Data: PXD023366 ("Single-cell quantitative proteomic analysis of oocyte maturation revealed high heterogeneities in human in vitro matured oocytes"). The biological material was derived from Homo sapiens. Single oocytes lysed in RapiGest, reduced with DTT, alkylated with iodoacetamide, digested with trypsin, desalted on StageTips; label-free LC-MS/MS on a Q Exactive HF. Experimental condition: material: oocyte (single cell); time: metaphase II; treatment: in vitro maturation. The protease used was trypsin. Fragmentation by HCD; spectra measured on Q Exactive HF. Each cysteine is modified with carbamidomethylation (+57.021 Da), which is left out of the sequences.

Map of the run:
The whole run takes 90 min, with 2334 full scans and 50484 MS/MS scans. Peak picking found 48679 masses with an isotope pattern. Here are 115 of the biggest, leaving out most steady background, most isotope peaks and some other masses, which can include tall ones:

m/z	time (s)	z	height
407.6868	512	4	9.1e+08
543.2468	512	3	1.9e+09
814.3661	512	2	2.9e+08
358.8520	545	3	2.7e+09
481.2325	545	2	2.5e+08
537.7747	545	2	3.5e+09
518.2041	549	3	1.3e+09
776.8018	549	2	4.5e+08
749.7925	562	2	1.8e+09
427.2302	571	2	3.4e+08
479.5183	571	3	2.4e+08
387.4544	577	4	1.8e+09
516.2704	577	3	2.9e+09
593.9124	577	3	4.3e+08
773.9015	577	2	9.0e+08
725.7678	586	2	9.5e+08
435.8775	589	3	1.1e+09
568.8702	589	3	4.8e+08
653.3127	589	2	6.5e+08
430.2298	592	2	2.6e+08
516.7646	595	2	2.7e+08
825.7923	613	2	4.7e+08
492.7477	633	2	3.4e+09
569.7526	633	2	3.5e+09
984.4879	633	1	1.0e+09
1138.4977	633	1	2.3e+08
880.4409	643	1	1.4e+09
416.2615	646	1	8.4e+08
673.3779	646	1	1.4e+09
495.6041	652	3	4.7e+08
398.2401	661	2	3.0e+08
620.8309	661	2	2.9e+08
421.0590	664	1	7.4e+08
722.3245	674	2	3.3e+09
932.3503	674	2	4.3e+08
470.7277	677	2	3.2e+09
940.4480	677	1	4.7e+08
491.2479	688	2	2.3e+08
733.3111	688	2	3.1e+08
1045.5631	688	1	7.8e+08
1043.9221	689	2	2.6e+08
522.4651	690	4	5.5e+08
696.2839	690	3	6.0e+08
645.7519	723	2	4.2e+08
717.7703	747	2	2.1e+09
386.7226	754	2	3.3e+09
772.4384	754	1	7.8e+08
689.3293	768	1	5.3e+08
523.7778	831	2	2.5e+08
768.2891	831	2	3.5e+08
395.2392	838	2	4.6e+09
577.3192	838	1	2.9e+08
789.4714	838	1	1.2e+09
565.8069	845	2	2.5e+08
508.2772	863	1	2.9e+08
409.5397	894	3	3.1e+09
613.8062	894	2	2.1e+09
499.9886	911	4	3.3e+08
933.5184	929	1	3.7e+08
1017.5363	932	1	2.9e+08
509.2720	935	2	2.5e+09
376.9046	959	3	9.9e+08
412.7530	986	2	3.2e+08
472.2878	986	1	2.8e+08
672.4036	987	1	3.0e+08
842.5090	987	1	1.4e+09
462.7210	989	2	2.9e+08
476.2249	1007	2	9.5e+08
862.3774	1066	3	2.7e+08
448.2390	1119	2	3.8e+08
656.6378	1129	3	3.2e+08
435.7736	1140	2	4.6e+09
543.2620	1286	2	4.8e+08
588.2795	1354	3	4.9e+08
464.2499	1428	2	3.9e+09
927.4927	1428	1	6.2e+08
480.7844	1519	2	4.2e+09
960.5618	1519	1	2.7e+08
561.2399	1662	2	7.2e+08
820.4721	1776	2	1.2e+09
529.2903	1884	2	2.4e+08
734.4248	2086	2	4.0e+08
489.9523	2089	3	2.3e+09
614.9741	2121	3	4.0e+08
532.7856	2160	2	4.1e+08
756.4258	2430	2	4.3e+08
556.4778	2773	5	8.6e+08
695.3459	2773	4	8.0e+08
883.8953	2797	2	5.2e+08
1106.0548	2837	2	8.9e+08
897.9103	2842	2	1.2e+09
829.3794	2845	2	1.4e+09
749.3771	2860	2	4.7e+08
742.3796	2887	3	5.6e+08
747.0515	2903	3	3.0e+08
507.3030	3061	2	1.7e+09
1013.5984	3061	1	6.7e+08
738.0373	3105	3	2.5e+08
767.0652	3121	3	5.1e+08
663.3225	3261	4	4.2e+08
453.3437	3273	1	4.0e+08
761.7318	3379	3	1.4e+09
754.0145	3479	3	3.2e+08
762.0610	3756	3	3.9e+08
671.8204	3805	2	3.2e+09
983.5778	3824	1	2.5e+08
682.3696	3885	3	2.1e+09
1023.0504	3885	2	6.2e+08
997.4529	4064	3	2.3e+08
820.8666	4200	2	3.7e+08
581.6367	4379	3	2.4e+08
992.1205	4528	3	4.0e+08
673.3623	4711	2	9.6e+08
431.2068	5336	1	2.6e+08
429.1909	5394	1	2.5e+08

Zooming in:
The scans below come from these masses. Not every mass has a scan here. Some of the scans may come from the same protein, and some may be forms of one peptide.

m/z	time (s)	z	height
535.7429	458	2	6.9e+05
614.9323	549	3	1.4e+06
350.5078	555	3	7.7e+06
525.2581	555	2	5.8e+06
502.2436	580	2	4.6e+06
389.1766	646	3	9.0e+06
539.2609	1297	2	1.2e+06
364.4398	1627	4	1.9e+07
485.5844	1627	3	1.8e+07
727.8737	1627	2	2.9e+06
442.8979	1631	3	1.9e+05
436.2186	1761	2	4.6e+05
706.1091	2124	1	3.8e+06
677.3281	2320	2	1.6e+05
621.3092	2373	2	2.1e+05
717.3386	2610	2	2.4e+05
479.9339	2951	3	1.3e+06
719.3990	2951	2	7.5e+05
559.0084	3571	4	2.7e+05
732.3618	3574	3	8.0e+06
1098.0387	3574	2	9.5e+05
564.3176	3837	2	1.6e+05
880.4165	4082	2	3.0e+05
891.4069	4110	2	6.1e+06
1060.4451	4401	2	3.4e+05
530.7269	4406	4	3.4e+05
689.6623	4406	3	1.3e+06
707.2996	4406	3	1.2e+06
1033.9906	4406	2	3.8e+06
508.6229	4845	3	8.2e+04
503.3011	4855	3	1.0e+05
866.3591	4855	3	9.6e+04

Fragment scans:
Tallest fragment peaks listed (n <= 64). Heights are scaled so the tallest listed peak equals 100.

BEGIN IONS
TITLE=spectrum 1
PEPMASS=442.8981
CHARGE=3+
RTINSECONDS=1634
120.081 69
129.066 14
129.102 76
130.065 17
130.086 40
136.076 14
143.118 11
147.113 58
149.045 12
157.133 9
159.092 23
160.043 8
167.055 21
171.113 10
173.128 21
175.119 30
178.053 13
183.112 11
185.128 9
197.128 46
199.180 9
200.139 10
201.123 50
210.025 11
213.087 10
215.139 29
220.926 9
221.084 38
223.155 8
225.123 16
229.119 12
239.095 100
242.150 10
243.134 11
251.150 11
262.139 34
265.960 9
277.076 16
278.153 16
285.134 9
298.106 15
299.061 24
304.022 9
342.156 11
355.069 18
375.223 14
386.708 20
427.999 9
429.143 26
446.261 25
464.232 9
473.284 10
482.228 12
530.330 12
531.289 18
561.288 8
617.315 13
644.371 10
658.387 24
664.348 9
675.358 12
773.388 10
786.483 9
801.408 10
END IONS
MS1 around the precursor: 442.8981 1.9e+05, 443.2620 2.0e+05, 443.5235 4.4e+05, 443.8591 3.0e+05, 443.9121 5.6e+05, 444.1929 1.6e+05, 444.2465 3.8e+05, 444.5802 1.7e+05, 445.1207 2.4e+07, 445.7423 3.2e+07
Assignments: 120.081 -> imm. F; 129.066 -> b2; 129.102 -> y1-H2O; 130.086 -> y1-NH3; 147.113 -> y1; 159.092 -> imm. W; 278.153 -> y2; 464.232 -> y3; 664.348 -> y5; 801.408 -> y6
Proposed sequence: AGFHIHSLWMK (99%)

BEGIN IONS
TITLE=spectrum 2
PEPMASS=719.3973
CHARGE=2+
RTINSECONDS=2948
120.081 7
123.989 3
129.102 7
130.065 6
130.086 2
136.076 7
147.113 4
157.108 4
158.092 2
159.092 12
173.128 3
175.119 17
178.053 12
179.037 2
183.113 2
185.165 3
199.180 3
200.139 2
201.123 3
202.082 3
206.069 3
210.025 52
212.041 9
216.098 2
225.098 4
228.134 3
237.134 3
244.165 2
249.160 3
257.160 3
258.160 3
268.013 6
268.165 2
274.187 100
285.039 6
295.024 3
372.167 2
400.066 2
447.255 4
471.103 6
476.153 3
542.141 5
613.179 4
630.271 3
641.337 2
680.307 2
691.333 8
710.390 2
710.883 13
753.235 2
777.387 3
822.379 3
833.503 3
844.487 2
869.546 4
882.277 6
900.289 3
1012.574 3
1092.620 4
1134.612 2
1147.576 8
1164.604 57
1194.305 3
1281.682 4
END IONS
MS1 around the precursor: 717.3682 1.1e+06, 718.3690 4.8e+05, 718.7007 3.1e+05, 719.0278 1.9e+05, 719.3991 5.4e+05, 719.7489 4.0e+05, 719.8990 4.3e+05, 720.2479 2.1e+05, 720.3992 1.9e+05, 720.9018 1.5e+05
Assignments: 120.081 -> imm. F; 157.108 -> y1-H2O; 158.092 -> y1-NH3; 175.119 -> y1; 257.160 -> y2-NH3; 274.187 -> y2; 710.390 -> precursor-H2O 2+; 710.883 -> precursor-NH3 2+; 833.503 -> b7; 1134.612 -> y10; 1147.576 -> b10-NH3; 1164.604 -> b10; 1281.682 -> y11
Proposed sequence: RFLFGLVSEDVR (90%)

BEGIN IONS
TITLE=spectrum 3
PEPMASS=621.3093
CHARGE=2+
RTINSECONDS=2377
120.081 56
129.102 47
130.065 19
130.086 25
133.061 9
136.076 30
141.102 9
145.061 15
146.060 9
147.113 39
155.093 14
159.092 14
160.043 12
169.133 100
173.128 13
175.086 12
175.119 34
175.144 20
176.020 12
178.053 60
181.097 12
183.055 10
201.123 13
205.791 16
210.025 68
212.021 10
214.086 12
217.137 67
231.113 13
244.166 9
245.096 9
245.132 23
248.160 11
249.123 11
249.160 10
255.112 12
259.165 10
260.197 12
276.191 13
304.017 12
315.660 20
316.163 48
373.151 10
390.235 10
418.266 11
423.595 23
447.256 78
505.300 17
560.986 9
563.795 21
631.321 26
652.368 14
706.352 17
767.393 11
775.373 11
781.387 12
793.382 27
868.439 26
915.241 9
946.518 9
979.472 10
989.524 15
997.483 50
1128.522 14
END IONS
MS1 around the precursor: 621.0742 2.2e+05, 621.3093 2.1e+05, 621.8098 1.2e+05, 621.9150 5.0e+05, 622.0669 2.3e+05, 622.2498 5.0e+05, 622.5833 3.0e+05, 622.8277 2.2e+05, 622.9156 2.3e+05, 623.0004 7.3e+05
Assignments: 120.081 -> imm. F; 129.102 -> y1-H2O; 130.086 -> y1-NH3; 147.113 -> y1; 217.137 -> a2; 245.132 -> b2; 248.160 -> y2; 418.266 -> y4; 505.300 -> y5; 652.368 -> y6; 767.393 -> y7; 868.439 -> y8; 979.472 -> y9-H2O; 997.483 -> y9; 1128.522 -> y10
Proposed sequence: LMETDFSGLTK (99%)

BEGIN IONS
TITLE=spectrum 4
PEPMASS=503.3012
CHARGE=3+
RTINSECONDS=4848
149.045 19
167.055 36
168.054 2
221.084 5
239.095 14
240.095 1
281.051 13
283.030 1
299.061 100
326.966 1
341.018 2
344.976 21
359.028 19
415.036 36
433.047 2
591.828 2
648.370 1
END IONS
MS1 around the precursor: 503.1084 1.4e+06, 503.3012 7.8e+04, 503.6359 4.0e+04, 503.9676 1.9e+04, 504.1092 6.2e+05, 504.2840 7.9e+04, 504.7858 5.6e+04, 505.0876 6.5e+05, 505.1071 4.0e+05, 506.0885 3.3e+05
Assignments: 591.828 -> y10 2+; 648.370 -> y11 2+
Proposed sequence: VLLPESFLIVTVR with a sodium ion in place of a proton (+21.982 Da); the site is not settled (40%)

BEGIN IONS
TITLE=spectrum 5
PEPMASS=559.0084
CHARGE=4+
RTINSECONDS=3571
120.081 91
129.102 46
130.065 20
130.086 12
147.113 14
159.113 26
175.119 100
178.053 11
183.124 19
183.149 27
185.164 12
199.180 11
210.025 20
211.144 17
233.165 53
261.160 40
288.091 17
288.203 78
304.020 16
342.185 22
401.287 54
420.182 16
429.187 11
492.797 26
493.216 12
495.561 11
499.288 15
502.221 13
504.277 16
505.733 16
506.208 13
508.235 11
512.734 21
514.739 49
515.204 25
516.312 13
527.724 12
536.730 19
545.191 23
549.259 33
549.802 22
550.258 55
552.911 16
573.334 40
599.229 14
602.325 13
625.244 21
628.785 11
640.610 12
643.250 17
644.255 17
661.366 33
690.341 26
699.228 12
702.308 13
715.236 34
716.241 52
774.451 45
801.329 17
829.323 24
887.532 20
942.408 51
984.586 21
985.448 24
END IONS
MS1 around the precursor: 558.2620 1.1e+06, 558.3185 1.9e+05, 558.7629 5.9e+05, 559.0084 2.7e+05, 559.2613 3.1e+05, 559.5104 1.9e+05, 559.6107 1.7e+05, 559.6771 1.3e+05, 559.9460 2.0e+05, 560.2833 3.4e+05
Assignments: 120.081 -> imm. F; 175.119 -> y1; 288.203 -> y2; 504.277 -> y4; 628.785 -> y11 2+
Proposed sequence: KSVFDGDDLMVQGLGESELR and a calcium ion in place of two protons (+37.947 Da), position not fixed by the fragments (40%)

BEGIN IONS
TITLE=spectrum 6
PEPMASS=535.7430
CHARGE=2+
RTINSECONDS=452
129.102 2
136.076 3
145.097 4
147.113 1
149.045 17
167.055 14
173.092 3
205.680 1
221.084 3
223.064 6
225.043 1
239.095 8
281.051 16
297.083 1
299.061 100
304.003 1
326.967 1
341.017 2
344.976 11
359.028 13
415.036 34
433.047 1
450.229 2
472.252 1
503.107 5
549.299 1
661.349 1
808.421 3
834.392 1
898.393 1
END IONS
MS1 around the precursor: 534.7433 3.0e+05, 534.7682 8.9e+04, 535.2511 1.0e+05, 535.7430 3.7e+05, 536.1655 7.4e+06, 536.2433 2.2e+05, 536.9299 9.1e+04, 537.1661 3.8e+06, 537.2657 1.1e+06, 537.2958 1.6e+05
Assignments: 145.097 -> a2; 173.092 -> b2; 450.229 -> y4; 549.299 -> y5; 834.392 -> y8-CH4SO; 898.393 -> y8
Proposed sequence: TASDM[Oxidation]VSTSR (90%)

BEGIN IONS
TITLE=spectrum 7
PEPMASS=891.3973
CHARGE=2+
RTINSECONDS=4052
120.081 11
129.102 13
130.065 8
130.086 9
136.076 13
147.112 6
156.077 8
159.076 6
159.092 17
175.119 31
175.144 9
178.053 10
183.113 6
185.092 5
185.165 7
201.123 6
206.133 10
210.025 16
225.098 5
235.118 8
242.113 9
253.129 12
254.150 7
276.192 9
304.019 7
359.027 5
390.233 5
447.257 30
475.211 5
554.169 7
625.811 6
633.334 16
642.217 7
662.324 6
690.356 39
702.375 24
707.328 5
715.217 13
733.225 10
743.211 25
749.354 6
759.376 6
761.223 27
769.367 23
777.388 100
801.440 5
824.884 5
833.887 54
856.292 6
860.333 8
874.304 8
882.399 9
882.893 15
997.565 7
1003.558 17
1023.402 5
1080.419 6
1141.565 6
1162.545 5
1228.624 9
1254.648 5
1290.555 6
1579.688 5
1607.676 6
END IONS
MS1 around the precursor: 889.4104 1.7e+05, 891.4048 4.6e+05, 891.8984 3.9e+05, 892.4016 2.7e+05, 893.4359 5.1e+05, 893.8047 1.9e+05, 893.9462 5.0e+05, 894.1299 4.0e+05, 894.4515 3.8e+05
Assignments: 159.092 -> imm. W; 175.119 -> y1; 475.211 -> y3-NH3; 554.169 -> b5; 702.375 -> y5; 769.367 -> y13 2+; 801.440 -> y6; 824.884 -> y14-H2O 2+; 833.887 -> y14 2+; 882.399 -> precursor-H2O 2+; 882.893 -> precursor-NH3 2+; 997.565 -> y8; 1080.419 -> b10; 1228.624 -> y10; 1290.555 -> b12; 1579.688 -> a14; 1607.676 -> b14
Proposed sequence: DESAEACPVVPLWMR with a sodium ion in place of a proton (+21.982 Da) (unlocalised) (90%)

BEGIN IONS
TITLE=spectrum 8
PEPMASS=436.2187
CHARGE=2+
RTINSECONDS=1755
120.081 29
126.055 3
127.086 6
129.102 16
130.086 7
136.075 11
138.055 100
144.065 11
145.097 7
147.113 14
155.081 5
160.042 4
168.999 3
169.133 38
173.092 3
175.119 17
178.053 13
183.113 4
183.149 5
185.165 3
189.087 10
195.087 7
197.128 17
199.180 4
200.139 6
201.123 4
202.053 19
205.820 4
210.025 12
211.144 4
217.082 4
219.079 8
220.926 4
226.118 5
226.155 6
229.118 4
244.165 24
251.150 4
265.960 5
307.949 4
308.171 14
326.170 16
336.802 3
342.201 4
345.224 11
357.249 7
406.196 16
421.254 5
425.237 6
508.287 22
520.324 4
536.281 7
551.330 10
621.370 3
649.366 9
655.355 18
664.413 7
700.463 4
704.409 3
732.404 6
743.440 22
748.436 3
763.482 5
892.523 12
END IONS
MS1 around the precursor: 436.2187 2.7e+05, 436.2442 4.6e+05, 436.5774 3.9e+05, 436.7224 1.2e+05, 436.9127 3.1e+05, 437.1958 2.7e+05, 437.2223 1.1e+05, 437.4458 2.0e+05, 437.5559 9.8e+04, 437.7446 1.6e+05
Assignments: 120.081 -> imm. F; 136.075 -> imm. Y; 175.119 -> y1; 189.087 -> a2; 217.082 -> b2; 345.224 -> y3; 508.287 -> y4; 655.355 -> y5
Proposed sequence: DTFYGLR (95%)

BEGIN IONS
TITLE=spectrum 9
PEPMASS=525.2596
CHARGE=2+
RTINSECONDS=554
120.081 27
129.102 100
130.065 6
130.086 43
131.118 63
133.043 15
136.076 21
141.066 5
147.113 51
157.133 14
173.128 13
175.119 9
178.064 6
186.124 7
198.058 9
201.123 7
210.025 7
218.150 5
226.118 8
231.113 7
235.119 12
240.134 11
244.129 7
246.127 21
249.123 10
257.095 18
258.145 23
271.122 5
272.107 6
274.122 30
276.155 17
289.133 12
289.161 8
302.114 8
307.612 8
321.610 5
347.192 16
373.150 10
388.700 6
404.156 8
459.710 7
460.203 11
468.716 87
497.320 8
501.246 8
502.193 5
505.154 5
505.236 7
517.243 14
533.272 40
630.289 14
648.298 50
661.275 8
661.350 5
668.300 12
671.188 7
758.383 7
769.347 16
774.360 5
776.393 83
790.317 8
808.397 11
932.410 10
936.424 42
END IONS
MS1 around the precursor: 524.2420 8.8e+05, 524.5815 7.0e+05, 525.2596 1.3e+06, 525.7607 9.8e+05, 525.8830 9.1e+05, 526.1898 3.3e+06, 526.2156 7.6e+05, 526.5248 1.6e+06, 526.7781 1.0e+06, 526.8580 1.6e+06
Assignments: 129.102 -> y1-H2O; 130.086 -> y1-NH3; 133.043 -> imm. C(cam); 147.113 -> y1; 244.129 -> internal KD; 246.127 -> a2; 258.145 -> y2-H2O; 274.122 -> b2; 276.155 -> y2; 289.133 -> internal CK; 302.114 -> internal DW; 347.192 -> y3; 373.150 -> internal DWA; 388.700 -> y6 2+; 459.710 -> y7-H2O 2+; 460.203 -> y7-NH3 2+; 468.716 -> y7 2+; 501.246 -> internal KDWA; 502.193 -> internal DWAE; 517.243 -> b4; 533.272 -> y4; 630.289 -> y5-H2O; 648.298 -> y5; 758.383 -> y6-H2O; 774.360 -> b6; 776.393 -> y6; 936.424 -> y7
Proposed sequence: LCKDWAEK (99%)

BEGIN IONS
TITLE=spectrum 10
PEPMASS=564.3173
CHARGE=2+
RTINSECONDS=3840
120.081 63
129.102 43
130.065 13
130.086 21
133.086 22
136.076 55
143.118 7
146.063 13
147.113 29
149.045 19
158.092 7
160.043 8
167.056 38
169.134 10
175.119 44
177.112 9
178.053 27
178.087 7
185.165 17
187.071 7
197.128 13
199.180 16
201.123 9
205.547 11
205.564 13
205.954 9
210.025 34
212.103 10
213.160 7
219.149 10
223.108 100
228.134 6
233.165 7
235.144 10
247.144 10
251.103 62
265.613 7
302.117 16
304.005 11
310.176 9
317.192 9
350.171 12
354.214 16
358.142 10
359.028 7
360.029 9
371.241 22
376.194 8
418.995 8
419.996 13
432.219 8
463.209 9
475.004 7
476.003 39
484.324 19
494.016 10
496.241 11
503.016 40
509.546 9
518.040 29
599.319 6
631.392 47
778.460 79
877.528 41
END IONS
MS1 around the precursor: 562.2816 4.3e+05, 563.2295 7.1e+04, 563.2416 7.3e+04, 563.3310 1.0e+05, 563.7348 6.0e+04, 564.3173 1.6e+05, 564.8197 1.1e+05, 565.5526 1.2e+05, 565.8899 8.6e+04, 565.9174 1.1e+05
Assignments: 120.081 -> imm. F; 136.076 -> imm. Y; 158.092 -> y1-NH3; 169.134 -> internal PV-CO; 175.119 -> y1; 197.128 -> internal PV; 219.149 -> internal VF-CO; 223.108 -> a2; 247.144 -> internal VF; 251.103 -> b2; 350.171 -> b3; 354.214 -> y3-NH3; 371.241 -> y3; 484.324 -> y4; 631.392 -> y5; 778.460 -> y6; 877.528 -> y7
Proposed sequence: SYVFFLPVR (99%)

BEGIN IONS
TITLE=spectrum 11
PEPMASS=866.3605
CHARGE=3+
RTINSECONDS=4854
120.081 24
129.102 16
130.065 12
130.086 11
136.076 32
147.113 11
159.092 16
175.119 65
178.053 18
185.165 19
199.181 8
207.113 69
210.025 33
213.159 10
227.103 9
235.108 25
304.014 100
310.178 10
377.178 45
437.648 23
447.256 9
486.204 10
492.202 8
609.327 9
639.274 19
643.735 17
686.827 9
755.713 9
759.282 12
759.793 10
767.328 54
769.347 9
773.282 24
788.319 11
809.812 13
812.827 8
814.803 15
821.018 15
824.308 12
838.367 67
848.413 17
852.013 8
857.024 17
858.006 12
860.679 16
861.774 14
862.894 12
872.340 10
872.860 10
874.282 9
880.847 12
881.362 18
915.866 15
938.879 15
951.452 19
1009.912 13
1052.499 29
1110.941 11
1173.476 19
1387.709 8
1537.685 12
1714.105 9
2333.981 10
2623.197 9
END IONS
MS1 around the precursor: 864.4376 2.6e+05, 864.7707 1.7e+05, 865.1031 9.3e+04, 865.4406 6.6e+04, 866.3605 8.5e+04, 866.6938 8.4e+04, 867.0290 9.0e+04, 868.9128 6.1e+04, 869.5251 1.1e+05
Assignments: 120.081 -> imm. F; 159.092 -> imm. W; 175.119 -> y1; 207.113 -> a2; 227.103 -> internal PE; 235.108 -> b2; 377.178 -> y3; 486.204 -> internal PEMQ; 492.202 -> y4; 639.274 -> y5; 767.328 -> y7; 769.347 -> y14 2+; 788.319 -> y21 3+; 838.367 -> y8; 860.679 -> precursor-NH3 3+; 938.879 -> y16 2+; 951.452 -> y9; 1009.912 -> y18 2+; 1052.499 -> y10; 1173.476 -> y21-NH3 2+; 1537.685 -> y14
Proposed sequence: SFENTAADWPEMQTLAGAFDSDR and a potassium ion in place of a proton (+37.956 Da), position not fixed by the fragments (90%)

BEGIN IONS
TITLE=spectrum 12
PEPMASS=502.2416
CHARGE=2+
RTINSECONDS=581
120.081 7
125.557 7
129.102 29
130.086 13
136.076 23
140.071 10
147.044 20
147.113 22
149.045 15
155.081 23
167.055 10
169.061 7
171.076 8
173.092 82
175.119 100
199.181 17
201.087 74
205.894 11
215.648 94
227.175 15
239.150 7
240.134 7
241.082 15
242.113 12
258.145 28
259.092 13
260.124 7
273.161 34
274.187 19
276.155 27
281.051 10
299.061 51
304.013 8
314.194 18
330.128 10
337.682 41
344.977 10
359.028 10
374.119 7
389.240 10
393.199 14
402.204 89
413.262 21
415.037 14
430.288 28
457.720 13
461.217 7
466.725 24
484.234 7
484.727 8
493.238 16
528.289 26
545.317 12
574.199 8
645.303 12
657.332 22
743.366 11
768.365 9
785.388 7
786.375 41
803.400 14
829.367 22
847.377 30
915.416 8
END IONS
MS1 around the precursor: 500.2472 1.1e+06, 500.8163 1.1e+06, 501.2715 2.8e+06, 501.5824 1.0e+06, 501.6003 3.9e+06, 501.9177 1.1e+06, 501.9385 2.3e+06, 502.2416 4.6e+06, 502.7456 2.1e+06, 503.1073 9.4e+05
Assignments: 173.092 -> a2; 175.119 -> y1; 201.087 -> b2; 241.082 -> internal EE-H2O; 259.092 -> internal EE; 273.161 -> y4 2+; 314.194 -> y2-NH3; 330.128 -> b3; 337.682 -> y5 2+; 374.119 -> internal EED; 393.199 -> y6-H2O 2+; 402.204 -> y6 2+; 413.262 -> y3-NH3; 430.288 -> y3; 457.720 -> y7-H2O 2+; 466.725 -> y7 2+; 493.238 -> precursor-H2O 2+; 528.289 -> y4-NH3; 545.317 -> y4; 574.199 -> b5; 657.332 -> y5-NH3; 785.388 -> y6-H2O; 786.375 -> y6-NH3; 803.400 -> y6; 829.367 -> b7; 915.416 -> y7-NH3
Proposed sequence: AEEEDVRR (99%)

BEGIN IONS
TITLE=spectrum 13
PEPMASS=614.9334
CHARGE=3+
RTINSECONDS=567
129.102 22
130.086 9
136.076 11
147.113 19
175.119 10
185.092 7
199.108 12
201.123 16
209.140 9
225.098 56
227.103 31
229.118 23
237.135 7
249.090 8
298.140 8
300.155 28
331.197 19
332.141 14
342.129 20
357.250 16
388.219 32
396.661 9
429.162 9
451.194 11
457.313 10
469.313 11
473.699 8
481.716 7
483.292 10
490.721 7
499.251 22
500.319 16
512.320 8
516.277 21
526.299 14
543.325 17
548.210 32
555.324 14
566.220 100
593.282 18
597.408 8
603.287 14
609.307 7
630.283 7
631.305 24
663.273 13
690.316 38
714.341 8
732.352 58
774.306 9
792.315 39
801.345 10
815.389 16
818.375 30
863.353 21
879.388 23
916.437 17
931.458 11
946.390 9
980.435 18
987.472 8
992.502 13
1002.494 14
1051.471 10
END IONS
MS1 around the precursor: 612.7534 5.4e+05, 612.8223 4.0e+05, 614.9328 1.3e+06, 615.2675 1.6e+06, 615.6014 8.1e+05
Assignments: 129.102 -> y1-H2O; 130.086 -> y1-NH3; 147.113 -> y1; 185.092 -> internal SP; 199.108 -> internal PE-CO; 225.098 -> b2; 227.103 -> internal PE; 249.090 -> internal TM[Oxidation]; 298.140 -> internal PEA; 331.197 -> y3; 332.141 -> b6 2+; 342.129 -> internal PED; 388.219 -> y4; 396.661 -> b7 2+; 429.162 -> internal SPED; 451.194 -> b4; 473.699 -> b9-H2O 2+; 481.716 -> y9-H2O 2+; 490.721 -> y9 2+; 499.251 -> y5-NH3; 516.277 -> y5; 548.210 -> b5-H2O; 566.220 -> b5; 630.283 -> y12-H2O 2+; 631.305 -> y6; 663.273 -> b6; 714.341 -> y7-H2O; 732.352 -> y7; 774.306 -> b7-H2O; 792.315 -> b7; 815.389 -> y8-CH4SO; 863.353 -> b8; 879.388 -> y8; 916.437 -> y9-CH4SO; 946.390 -> b9-H2O; 980.435 -> y9; 987.472 -> y10-CH4SO; 1051.471 -> y10
Proposed sequence: HSPEDPEATM[Oxidation]TDQGPSK (99%)

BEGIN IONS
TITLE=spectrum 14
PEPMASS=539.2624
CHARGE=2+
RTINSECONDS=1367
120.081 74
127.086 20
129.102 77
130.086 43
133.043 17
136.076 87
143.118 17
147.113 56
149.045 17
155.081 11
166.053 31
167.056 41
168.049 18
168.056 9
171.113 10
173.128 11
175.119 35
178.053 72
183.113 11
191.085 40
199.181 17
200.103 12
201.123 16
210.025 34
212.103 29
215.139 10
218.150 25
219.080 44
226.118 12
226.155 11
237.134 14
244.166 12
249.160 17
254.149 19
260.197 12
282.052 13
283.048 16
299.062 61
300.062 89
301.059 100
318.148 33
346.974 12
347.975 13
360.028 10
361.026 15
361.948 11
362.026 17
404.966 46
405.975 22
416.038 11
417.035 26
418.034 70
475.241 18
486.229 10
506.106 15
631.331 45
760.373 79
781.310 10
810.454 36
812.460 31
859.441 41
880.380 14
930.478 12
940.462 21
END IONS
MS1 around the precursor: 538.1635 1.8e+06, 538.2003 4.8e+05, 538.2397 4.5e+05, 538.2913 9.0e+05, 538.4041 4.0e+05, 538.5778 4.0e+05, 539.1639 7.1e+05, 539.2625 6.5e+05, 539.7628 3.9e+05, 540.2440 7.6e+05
Assignments: 155.081 -> b2-CH4SO; 175.119 -> y1; 191.085 -> a2; 219.080 -> b2; 254.149 -> b3-CH4SO; 318.148 -> b3; 475.241 -> y3; 631.331 -> y5; 760.373 -> y6; 859.441 -> y7; 930.478 -> y8
Proposed sequence: M[Oxidation]AVEGVWNR (99%)

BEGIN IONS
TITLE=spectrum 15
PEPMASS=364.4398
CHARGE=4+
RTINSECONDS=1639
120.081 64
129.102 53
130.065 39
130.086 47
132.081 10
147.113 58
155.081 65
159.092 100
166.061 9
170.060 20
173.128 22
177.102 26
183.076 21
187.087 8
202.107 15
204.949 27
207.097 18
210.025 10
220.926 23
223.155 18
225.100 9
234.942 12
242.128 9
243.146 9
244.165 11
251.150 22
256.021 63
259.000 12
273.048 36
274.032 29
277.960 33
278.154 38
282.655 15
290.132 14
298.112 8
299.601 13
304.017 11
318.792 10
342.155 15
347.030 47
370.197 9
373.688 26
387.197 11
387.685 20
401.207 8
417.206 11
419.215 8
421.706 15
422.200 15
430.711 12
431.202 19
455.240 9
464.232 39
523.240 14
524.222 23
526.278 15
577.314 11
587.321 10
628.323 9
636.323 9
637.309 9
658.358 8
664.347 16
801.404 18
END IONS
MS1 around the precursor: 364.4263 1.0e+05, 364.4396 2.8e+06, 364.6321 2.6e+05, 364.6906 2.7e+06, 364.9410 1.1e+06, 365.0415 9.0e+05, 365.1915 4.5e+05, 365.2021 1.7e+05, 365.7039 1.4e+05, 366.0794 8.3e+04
Compared with scan 1, the neutral mass is about 128.06 Da heavier. Shared peaks include that scan's y1, y2, y3, y5 and y6.
Assignments: 120.081 -> imm. F; 129.102 -> y1-H2O; 130.086 -> y1-NH3; 147.113 -> y1; 159.092 -> imm. W; 183.076 -> b2-NH3; 223.155 -> internal HI-CO; 225.100 -> internal HS; 251.150 -> internal HI; 278.154 -> y2; 342.155 -> internal GFH; 387.197 -> b7-H2O 2+; 387.685 -> b7-NH3 2+; 401.207 -> y6 2+; 419.215 -> y10 3+; 430.711 -> b8-H2O 2+; 431.202 -> b8-NH3 2+; 455.240 -> internal GFHI; 464.232 -> y3; 523.240 -> b5-H2O; 524.222 -> b5-NH3; 526.278 -> y8 2+; 577.314 -> y4; 628.323 -> y10 2+; 636.323 -> b6-H2O; 637.309 -> b6-NH3; 664.347 -> y5; 801.404 -> y6
Proposed sequence: QAGFHIHSLWMK (99%)

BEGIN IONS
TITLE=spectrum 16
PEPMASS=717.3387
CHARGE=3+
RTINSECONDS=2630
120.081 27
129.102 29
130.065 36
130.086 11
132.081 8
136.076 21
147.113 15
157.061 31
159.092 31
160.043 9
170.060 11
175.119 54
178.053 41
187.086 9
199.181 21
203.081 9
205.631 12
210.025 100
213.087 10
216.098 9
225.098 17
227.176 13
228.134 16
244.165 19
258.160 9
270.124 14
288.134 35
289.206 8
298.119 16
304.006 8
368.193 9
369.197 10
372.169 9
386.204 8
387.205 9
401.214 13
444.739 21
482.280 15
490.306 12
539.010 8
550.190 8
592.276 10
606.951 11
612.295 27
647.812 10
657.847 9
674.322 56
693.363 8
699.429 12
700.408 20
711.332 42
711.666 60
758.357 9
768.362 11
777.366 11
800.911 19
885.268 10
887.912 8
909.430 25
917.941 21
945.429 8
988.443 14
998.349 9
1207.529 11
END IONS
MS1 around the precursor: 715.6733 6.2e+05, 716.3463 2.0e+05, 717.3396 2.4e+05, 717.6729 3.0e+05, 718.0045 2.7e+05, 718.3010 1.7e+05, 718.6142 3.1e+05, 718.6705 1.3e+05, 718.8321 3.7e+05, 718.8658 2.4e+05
Assignments: 159.092 -> imm. W; 175.119 -> y1; 288.134 -> a2; 298.119 -> b2-H2O; 401.214 -> y3; 444.739 -> y7 2+; 550.190 -> b4; 612.295 -> y16 3+; 657.847 -> y11 2+; 674.322 -> y17 3+; 693.363 -> y12 2+; 711.332 -> precursor-H2O 3+; 711.666 -> precursor-NH3 3+; 758.357 -> y6-NH3; 800.911 -> y14 2+; 909.430 -> y16-NH3 2+; 917.941 -> y16 2+; 988.443 -> b17 2+
Proposed sequence: EWPDSQAPVTEIMSRPER and a sodium ion in place of a proton (+21.982 Da), position not fixed by the fragments (40%)

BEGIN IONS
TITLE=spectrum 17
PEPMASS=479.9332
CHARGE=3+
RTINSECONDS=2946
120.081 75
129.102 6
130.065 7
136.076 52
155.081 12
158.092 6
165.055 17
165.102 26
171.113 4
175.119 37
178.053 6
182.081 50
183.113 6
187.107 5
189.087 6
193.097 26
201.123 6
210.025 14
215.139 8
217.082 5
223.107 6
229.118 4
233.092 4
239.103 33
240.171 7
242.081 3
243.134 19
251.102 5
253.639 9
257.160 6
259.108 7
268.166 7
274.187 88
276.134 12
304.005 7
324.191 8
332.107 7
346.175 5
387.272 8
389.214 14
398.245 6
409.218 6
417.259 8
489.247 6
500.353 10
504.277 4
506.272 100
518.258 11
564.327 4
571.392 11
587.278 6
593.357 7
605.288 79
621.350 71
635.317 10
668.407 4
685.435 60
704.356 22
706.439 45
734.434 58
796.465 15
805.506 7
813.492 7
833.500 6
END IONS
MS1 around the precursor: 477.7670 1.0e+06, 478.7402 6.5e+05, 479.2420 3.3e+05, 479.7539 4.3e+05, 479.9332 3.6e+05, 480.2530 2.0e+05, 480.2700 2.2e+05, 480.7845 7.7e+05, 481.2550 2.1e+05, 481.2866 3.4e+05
The same neutral mass as scan 2, in a different charge state and at about the same time. The peaks in common include scan 2's b7, y1 and y2.
Assignments: 120.081 -> imm. F; 158.092 -> y1-NH3; 171.113 -> internal GL; 175.119 -> y1; 187.107 -> internal VS; 189.087 -> internal SE-CO; 217.082 -> internal SE; 257.160 -> y2-NH3; 274.187 -> y2; 332.107 -> internal SED; 389.214 -> y3; 417.259 -> b3; 518.258 -> y4; 564.327 -> b4; 587.278 -> y5-H2O; 593.357 -> a5; 605.288 -> y5; 621.350 -> b5; 704.356 -> y6; 706.439 -> a6; 734.434 -> b6; 805.506 -> a7; 833.500 -> b7
Proposed sequence: RFLFGLVSEDVR (99%)
Probable second peptide in the scan: FQNALLVR, 2+, precursor 480.78. Ions: 276.134 -> b2; 387.272 -> y3; 500.353 -> y4; 571.392 -> y5; 685.435 -> y6; 813.492 -> y7

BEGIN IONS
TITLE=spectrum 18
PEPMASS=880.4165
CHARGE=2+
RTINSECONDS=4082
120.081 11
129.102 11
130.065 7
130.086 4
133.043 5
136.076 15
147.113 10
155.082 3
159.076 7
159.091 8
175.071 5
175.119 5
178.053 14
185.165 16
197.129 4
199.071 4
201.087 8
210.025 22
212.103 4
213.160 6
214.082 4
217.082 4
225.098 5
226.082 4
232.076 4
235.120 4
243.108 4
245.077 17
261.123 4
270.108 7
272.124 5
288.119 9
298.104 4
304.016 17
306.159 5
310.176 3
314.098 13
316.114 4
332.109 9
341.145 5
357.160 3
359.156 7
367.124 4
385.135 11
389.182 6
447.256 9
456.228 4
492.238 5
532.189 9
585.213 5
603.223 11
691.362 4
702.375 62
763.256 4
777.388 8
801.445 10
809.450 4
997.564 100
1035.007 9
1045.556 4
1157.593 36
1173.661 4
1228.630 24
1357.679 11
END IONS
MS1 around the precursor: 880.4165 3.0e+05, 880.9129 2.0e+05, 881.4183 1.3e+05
Against scan 7, the neutral mass is about 21.96 Da lighter. The peaks in common include scan 7's y1, y5, y6, y8 and y10.
Assignments: 133.043 -> imm. C(cam); 159.076 -> internal SA; 159.091 -> imm. W; 175.119 -> y1; 197.129 -> internal PV; 201.087 -> internal AE; 217.082 -> a2; 232.076 -> internal AC; 245.077 -> b2; 270.108 -> internal ESA-H2O; 272.124 -> internal AEA; 288.119 -> internal ESA; 306.159 -> y2; 314.098 -> b3-H2O; 332.109 -> b3; 357.160 -> internal CPV; 359.156 -> internal SAEA; 385.135 -> b4-H2O; 456.228 -> internal CPVV; 492.238 -> y3; 532.189 -> b5; 585.213 -> b6-H2O; 603.223 -> b6; 702.375 -> y5; 763.256 -> b7; 801.445 -> y6; 997.564 -> y8; 1157.593 -> y9; 1228.630 -> y10; 1357.679 -> y11
Proposed sequence: DESAEACPVVPLWMR (99%)

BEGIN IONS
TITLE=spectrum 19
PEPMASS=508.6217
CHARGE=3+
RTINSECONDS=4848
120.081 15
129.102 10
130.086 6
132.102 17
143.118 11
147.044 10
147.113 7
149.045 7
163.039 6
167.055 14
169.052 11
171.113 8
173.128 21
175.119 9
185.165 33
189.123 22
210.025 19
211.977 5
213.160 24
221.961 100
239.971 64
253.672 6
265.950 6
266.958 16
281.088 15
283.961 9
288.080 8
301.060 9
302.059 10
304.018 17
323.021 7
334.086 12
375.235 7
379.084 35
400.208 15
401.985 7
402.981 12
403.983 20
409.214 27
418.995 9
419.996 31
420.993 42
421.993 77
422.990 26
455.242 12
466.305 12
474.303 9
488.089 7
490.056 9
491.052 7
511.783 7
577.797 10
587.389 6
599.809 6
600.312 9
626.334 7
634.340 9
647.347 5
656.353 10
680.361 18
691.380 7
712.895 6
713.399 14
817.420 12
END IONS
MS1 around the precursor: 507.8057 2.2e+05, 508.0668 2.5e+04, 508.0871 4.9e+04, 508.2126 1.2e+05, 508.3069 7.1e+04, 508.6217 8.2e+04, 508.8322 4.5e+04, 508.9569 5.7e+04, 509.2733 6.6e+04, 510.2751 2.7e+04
Assignments: 120.081 -> imm. F; 175.119 -> y1; 185.165 -> a2; 213.160 -> b2; 375.235 -> y3; 400.208 -> y10 3+; 474.303 -> y4; 587.389 -> y5; 599.809 -> y10 2+; 647.347 -> y11-H2O 2+; 656.353 -> y11 2+; 712.895 -> y12 2+
Proposed sequence: VLLPESFLIVTVR with a calcium ion in place of two protons (+37.947 Da) (unlocalised) (40%)

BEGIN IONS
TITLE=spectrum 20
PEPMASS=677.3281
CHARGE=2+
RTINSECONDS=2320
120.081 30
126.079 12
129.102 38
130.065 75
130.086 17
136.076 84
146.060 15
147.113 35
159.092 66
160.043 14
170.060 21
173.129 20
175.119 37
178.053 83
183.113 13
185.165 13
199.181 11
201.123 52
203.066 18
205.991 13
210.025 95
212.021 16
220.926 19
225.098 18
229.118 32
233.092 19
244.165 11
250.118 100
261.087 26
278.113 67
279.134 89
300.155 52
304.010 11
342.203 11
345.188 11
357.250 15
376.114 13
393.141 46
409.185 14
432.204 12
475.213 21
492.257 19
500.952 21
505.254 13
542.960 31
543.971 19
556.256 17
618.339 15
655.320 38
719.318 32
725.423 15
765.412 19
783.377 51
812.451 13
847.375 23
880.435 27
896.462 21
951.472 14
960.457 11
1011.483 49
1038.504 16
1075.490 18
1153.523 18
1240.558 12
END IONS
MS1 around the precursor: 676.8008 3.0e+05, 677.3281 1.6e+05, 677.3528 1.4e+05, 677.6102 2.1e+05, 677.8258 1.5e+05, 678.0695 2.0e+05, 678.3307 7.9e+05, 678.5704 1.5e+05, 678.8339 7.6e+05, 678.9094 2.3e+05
Assignments: 120.081 -> imm. F; 173.129 -> a2; 175.119 -> y1; 183.113 -> b2-H2O; 201.123 -> b2; 432.204 -> y7-NH3 2+; 505.254 -> y4; 618.339 -> y5; 765.412 -> y6; 880.435 -> y7; 951.472 -> y8; 1038.504 -> y9; 1153.523 -> y10; 1240.558 -> y11
Proposed sequence: LSDSADFICVAR (99%)
Probable second peptide in the scan: NYDIQYFSM[Oxidation]R, 2+, precursor 676.80. Ions: 278.113 -> b2; 393.141 -> b3; 409.185 -> y3; 556.256 -> y4; 719.318 -> y5; 847.375 -> y6; 960.457 -> y7; 1075.490 -> y8

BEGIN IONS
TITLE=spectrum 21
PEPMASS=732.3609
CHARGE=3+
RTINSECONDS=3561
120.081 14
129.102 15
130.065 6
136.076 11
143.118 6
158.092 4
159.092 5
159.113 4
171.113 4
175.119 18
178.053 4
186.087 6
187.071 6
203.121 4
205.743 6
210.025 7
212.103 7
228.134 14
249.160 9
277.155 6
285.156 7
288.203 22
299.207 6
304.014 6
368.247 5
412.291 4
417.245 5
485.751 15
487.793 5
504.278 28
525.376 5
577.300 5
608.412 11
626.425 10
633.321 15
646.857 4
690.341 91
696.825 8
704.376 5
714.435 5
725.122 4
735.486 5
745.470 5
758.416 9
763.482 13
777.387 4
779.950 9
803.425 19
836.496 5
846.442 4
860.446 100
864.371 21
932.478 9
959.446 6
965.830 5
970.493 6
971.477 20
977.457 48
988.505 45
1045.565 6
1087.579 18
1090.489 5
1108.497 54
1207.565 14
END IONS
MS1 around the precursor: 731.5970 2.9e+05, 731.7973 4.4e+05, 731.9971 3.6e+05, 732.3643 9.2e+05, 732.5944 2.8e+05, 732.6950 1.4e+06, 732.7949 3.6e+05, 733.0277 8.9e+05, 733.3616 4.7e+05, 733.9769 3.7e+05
Assignments: 120.081 -> imm. F; 143.118 -> internal GL-CO; 158.092 -> y1-NH3; 171.113 -> internal GL; 175.119 -> y1; 186.087 -> internal QG; 187.071 -> internal GE; 228.134 -> internal VQ; 285.156 -> internal VQG; 288.203 -> y2; 417.245 -> y3; 485.751 -> y9-H2O 2+; 504.278 -> y4; 577.300 -> b5; 633.321 -> y5; 690.341 -> y6; 696.825 -> b13 2+; 803.425 -> y7; 860.446 -> y8; 864.371 -> b8; 959.446 -> b9-H2O; 970.493 -> y9-H2O; 971.477 -> y9-NH3; 977.457 -> b9; 988.505 -> y9; 1087.579 -> y10; 1090.489 -> b10-H2O; 1108.497 -> b10; 1207.565 -> b11
Proposed sequence: KSVFDGDDLMVQGLGESELR (99%)

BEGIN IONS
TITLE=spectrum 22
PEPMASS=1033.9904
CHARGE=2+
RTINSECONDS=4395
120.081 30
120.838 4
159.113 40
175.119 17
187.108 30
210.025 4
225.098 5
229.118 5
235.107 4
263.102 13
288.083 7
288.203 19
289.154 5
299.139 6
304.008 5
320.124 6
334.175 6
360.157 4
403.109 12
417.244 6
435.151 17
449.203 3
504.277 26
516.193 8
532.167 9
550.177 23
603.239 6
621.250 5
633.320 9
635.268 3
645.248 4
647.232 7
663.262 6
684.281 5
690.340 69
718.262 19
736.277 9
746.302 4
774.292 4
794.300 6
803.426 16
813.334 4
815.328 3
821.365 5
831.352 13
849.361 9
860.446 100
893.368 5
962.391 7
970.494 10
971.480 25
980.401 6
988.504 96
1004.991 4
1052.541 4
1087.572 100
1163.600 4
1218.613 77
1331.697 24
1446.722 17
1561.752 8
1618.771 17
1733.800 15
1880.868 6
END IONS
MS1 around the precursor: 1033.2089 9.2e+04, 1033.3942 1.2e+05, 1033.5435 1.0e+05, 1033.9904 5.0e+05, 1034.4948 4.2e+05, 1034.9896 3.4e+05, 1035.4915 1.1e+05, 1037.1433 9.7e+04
Relative to scan 21, this peptide measures about 128.09 Da lighter. Recurring here: scan 21's y3, y4, y5, y6, y7, y8, y9 and y10. Moved by the same mass: that scan's b5 to 449.203 (b4 here), b8 to 736.277 (b7 here), b9 to 849.361 (b8 here), b10 to 980.401 (b9 here).
Assignments: 120.081 -> imm. F; 159.113 -> a2; 175.119 -> y1; 187.108 -> b2; 229.118 -> internal DL; 235.107 -> internal FD-CO; 263.102 -> internal FD; 288.083 -> internal DGD; 288.203 -> y2; 320.124 -> internal FDG; 334.175 -> b3; 360.157 -> internal DLM; 403.109 -> internal DGDD; 417.244 -> y3; 435.151 -> internal FDGD; 449.203 -> b4; 504.277 -> y4; 603.239 -> b6-H2O; 621.250 -> b6; 633.320 -> y5; 690.340 -> y6; 718.262 -> b7-H2O; 736.277 -> b7; 803.426 -> y7; 821.365 -> a8; 831.352 -> b8-H2O; 849.361 -> b8; 860.446 -> y8; 962.391 -> b9-H2O; 970.494 -> y9-H2O; 971.480 -> y9-NH3; 980.401 -> b9; 988.504 -> y9; 1087.572 -> y10; 1218.613 -> y11; 1331.697 -> y12; 1446.722 -> y13; 1561.752 -> y14; 1618.771 -> y15; 1733.800 -> y16; 1880.868 -> y17
Proposed sequence: SVFDGDDLMVQGLGESELR (99%)

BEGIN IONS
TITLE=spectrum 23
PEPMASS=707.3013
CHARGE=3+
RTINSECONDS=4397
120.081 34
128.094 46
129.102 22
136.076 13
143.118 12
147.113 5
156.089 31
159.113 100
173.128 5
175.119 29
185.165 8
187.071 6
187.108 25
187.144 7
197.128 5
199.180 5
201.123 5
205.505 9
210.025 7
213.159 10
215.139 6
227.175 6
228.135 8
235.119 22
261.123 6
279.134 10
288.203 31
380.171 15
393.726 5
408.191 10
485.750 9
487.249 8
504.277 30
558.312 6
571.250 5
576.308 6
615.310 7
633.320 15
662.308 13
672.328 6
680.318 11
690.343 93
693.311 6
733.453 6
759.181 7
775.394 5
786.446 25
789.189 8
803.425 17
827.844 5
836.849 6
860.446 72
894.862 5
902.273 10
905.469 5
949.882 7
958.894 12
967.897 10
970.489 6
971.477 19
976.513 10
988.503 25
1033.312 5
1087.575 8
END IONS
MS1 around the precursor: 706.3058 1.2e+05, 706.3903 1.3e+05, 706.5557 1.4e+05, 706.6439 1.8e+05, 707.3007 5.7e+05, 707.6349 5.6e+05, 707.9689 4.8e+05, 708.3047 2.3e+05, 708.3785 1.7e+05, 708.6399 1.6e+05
Relative to scan 22, this peptide measures about 52.92 Da heavier. Shared peaks include scan 22's y2, y4, y5, y6, y7, y8, y9 and y10. Shifted by that mass: scan 22's b7 to 789.189, b8 to 902.273, b9 to 1033.312.
Assignments: 120.081 -> imm. F; 159.113 -> a2; 175.119 -> y1; 187.071 -> internal GE; 187.108 -> b2; 228.135 -> internal VQ; 288.203 -> y2; 485.750 -> y9-H2O 2+; 487.249 -> y4-NH3; 504.277 -> y4; 615.310 -> y5-H2O; 633.320 -> y5; 672.328 -> y6-H2O; 690.343 -> y6; 789.189 -> b7; 803.425 -> y7; 860.446 -> y8; 902.273 -> b8; 970.489 -> y9-H2O; 971.477 -> y9-NH3; 988.503 -> y9; 1033.312 -> b9; 1087.575 -> y10
Proposed sequence: SVFDGDDLMVQGLGESELR plus an iron(III) ion in place of three protons (+52.911 Da), site not determined (90%)

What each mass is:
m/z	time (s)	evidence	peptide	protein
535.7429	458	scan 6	TASDM[Oxidation]VSTSR	PSMD12
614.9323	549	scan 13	HSPEDPEATM[Oxidation]TDQGPSK	NLRP5
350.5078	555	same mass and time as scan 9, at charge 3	LCKDWAEK	NLRP5
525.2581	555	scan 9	LCKDWAEK	NLRP5
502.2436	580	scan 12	AEEEDVRR	NLRP5
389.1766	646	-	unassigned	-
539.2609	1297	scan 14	M[Oxidation]AVEGVWNR	NLRP5
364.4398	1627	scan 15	QAGFHIHSLWMK	NLRP5
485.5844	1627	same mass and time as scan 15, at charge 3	QAGFHIHSLWMK	NLRP5
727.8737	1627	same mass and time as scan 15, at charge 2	QAGFHIHSLWMK	NLRP5
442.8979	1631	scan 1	AGFHIHSLWMK	NLRP5
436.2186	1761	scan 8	DTFYGLR	IGSF10
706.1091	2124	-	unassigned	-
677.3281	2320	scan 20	LSDSADFICVAR	IGSF10
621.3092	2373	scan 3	LMETDFSGLTK	IGSF10
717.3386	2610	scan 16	EWPDSQAPVTEIMSRPER plus a sodium ion in place of a proton (+21.982 Da), site not determined (only a guess)	NLRP5, if the peptide is right
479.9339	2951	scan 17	RFLFGLVSEDVR	NLRP5
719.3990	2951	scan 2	RFLFGLVSEDVR	NLRP5
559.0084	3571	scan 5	KSVFDGDDLMVQGLGESELR with a calcium ion in place of two protons (+37.947 Da) (unlocalised) (only a guess)	NLRP5, if the peptide is right
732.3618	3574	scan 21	KSVFDGDDLMVQGLGESELR	NLRP5
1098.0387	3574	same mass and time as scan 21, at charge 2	KSVFDGDDLMVQGLGESELR	NLRP5
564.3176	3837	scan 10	SYVFFLPVR	NLRP5
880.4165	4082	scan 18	DESAEACPVVPLWMR	NLRP5
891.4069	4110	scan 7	DESAEACPVVPLWMR + a sodium ion in place of a proton (+21.982 Da) (site open)	NLRP5
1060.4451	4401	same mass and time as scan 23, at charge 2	SVFDGDDLMVQGLGESELR + an iron(III) ion in place of three protons (+52.911 Da) (site open)	NLRP5
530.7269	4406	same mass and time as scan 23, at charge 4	SVFDGDDLMVQGLGESELR and an iron(III) ion in place of three protons (+52.911 Da), position not fixed by the fragments	NLRP5
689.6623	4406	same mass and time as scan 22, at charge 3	SVFDGDDLMVQGLGESELR	NLRP5
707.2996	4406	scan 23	SVFDGDDLMVQGLGESELR with an iron(III) ion in place of three protons (+52.911 Da); the site is not settled	NLRP5
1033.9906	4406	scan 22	SVFDGDDLMVQGLGESELR	NLRP5
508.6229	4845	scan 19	VLLPESFLIVTVR with a calcium ion in place of two protons (+37.947 Da); the site is not settled (only a guess)	NLRP5, if the peptide is right
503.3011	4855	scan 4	VLLPESFLIVTVR with a sodium ion in place of a proton (+21.982 Da); the site is not settled (only a guess)	NLRP5, if the peptide is right
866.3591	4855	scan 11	SFENTAADWPEMQTLAGAFDSDR + a potassium ion in place of a proton (+37.956 Da) (site open)	NLRP5

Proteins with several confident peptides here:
- Scans 1, 2, 7, 9, 10, 11, 12, 13, 14, 15, 17, 18, 21, 22 and 23: 12 peptides of NACHT, LRR and PYD domains-containing protein 5 (NLRP5, P59047). These scans cover residues 149-165, 244-274, 314-322, 377-384, 534-562, 623-646 and 747-761 of its 1200 residues. Scans 4, 5, 16 and 19 may belong here too.
- Scans 3, 8 and 20: 3 peptides of Immunoglobulin superfamily member 10 (IGSF10, Q6WRI0). These scans cover residues 72-82, 123-129 and 2305-2316 of its 2623 residues.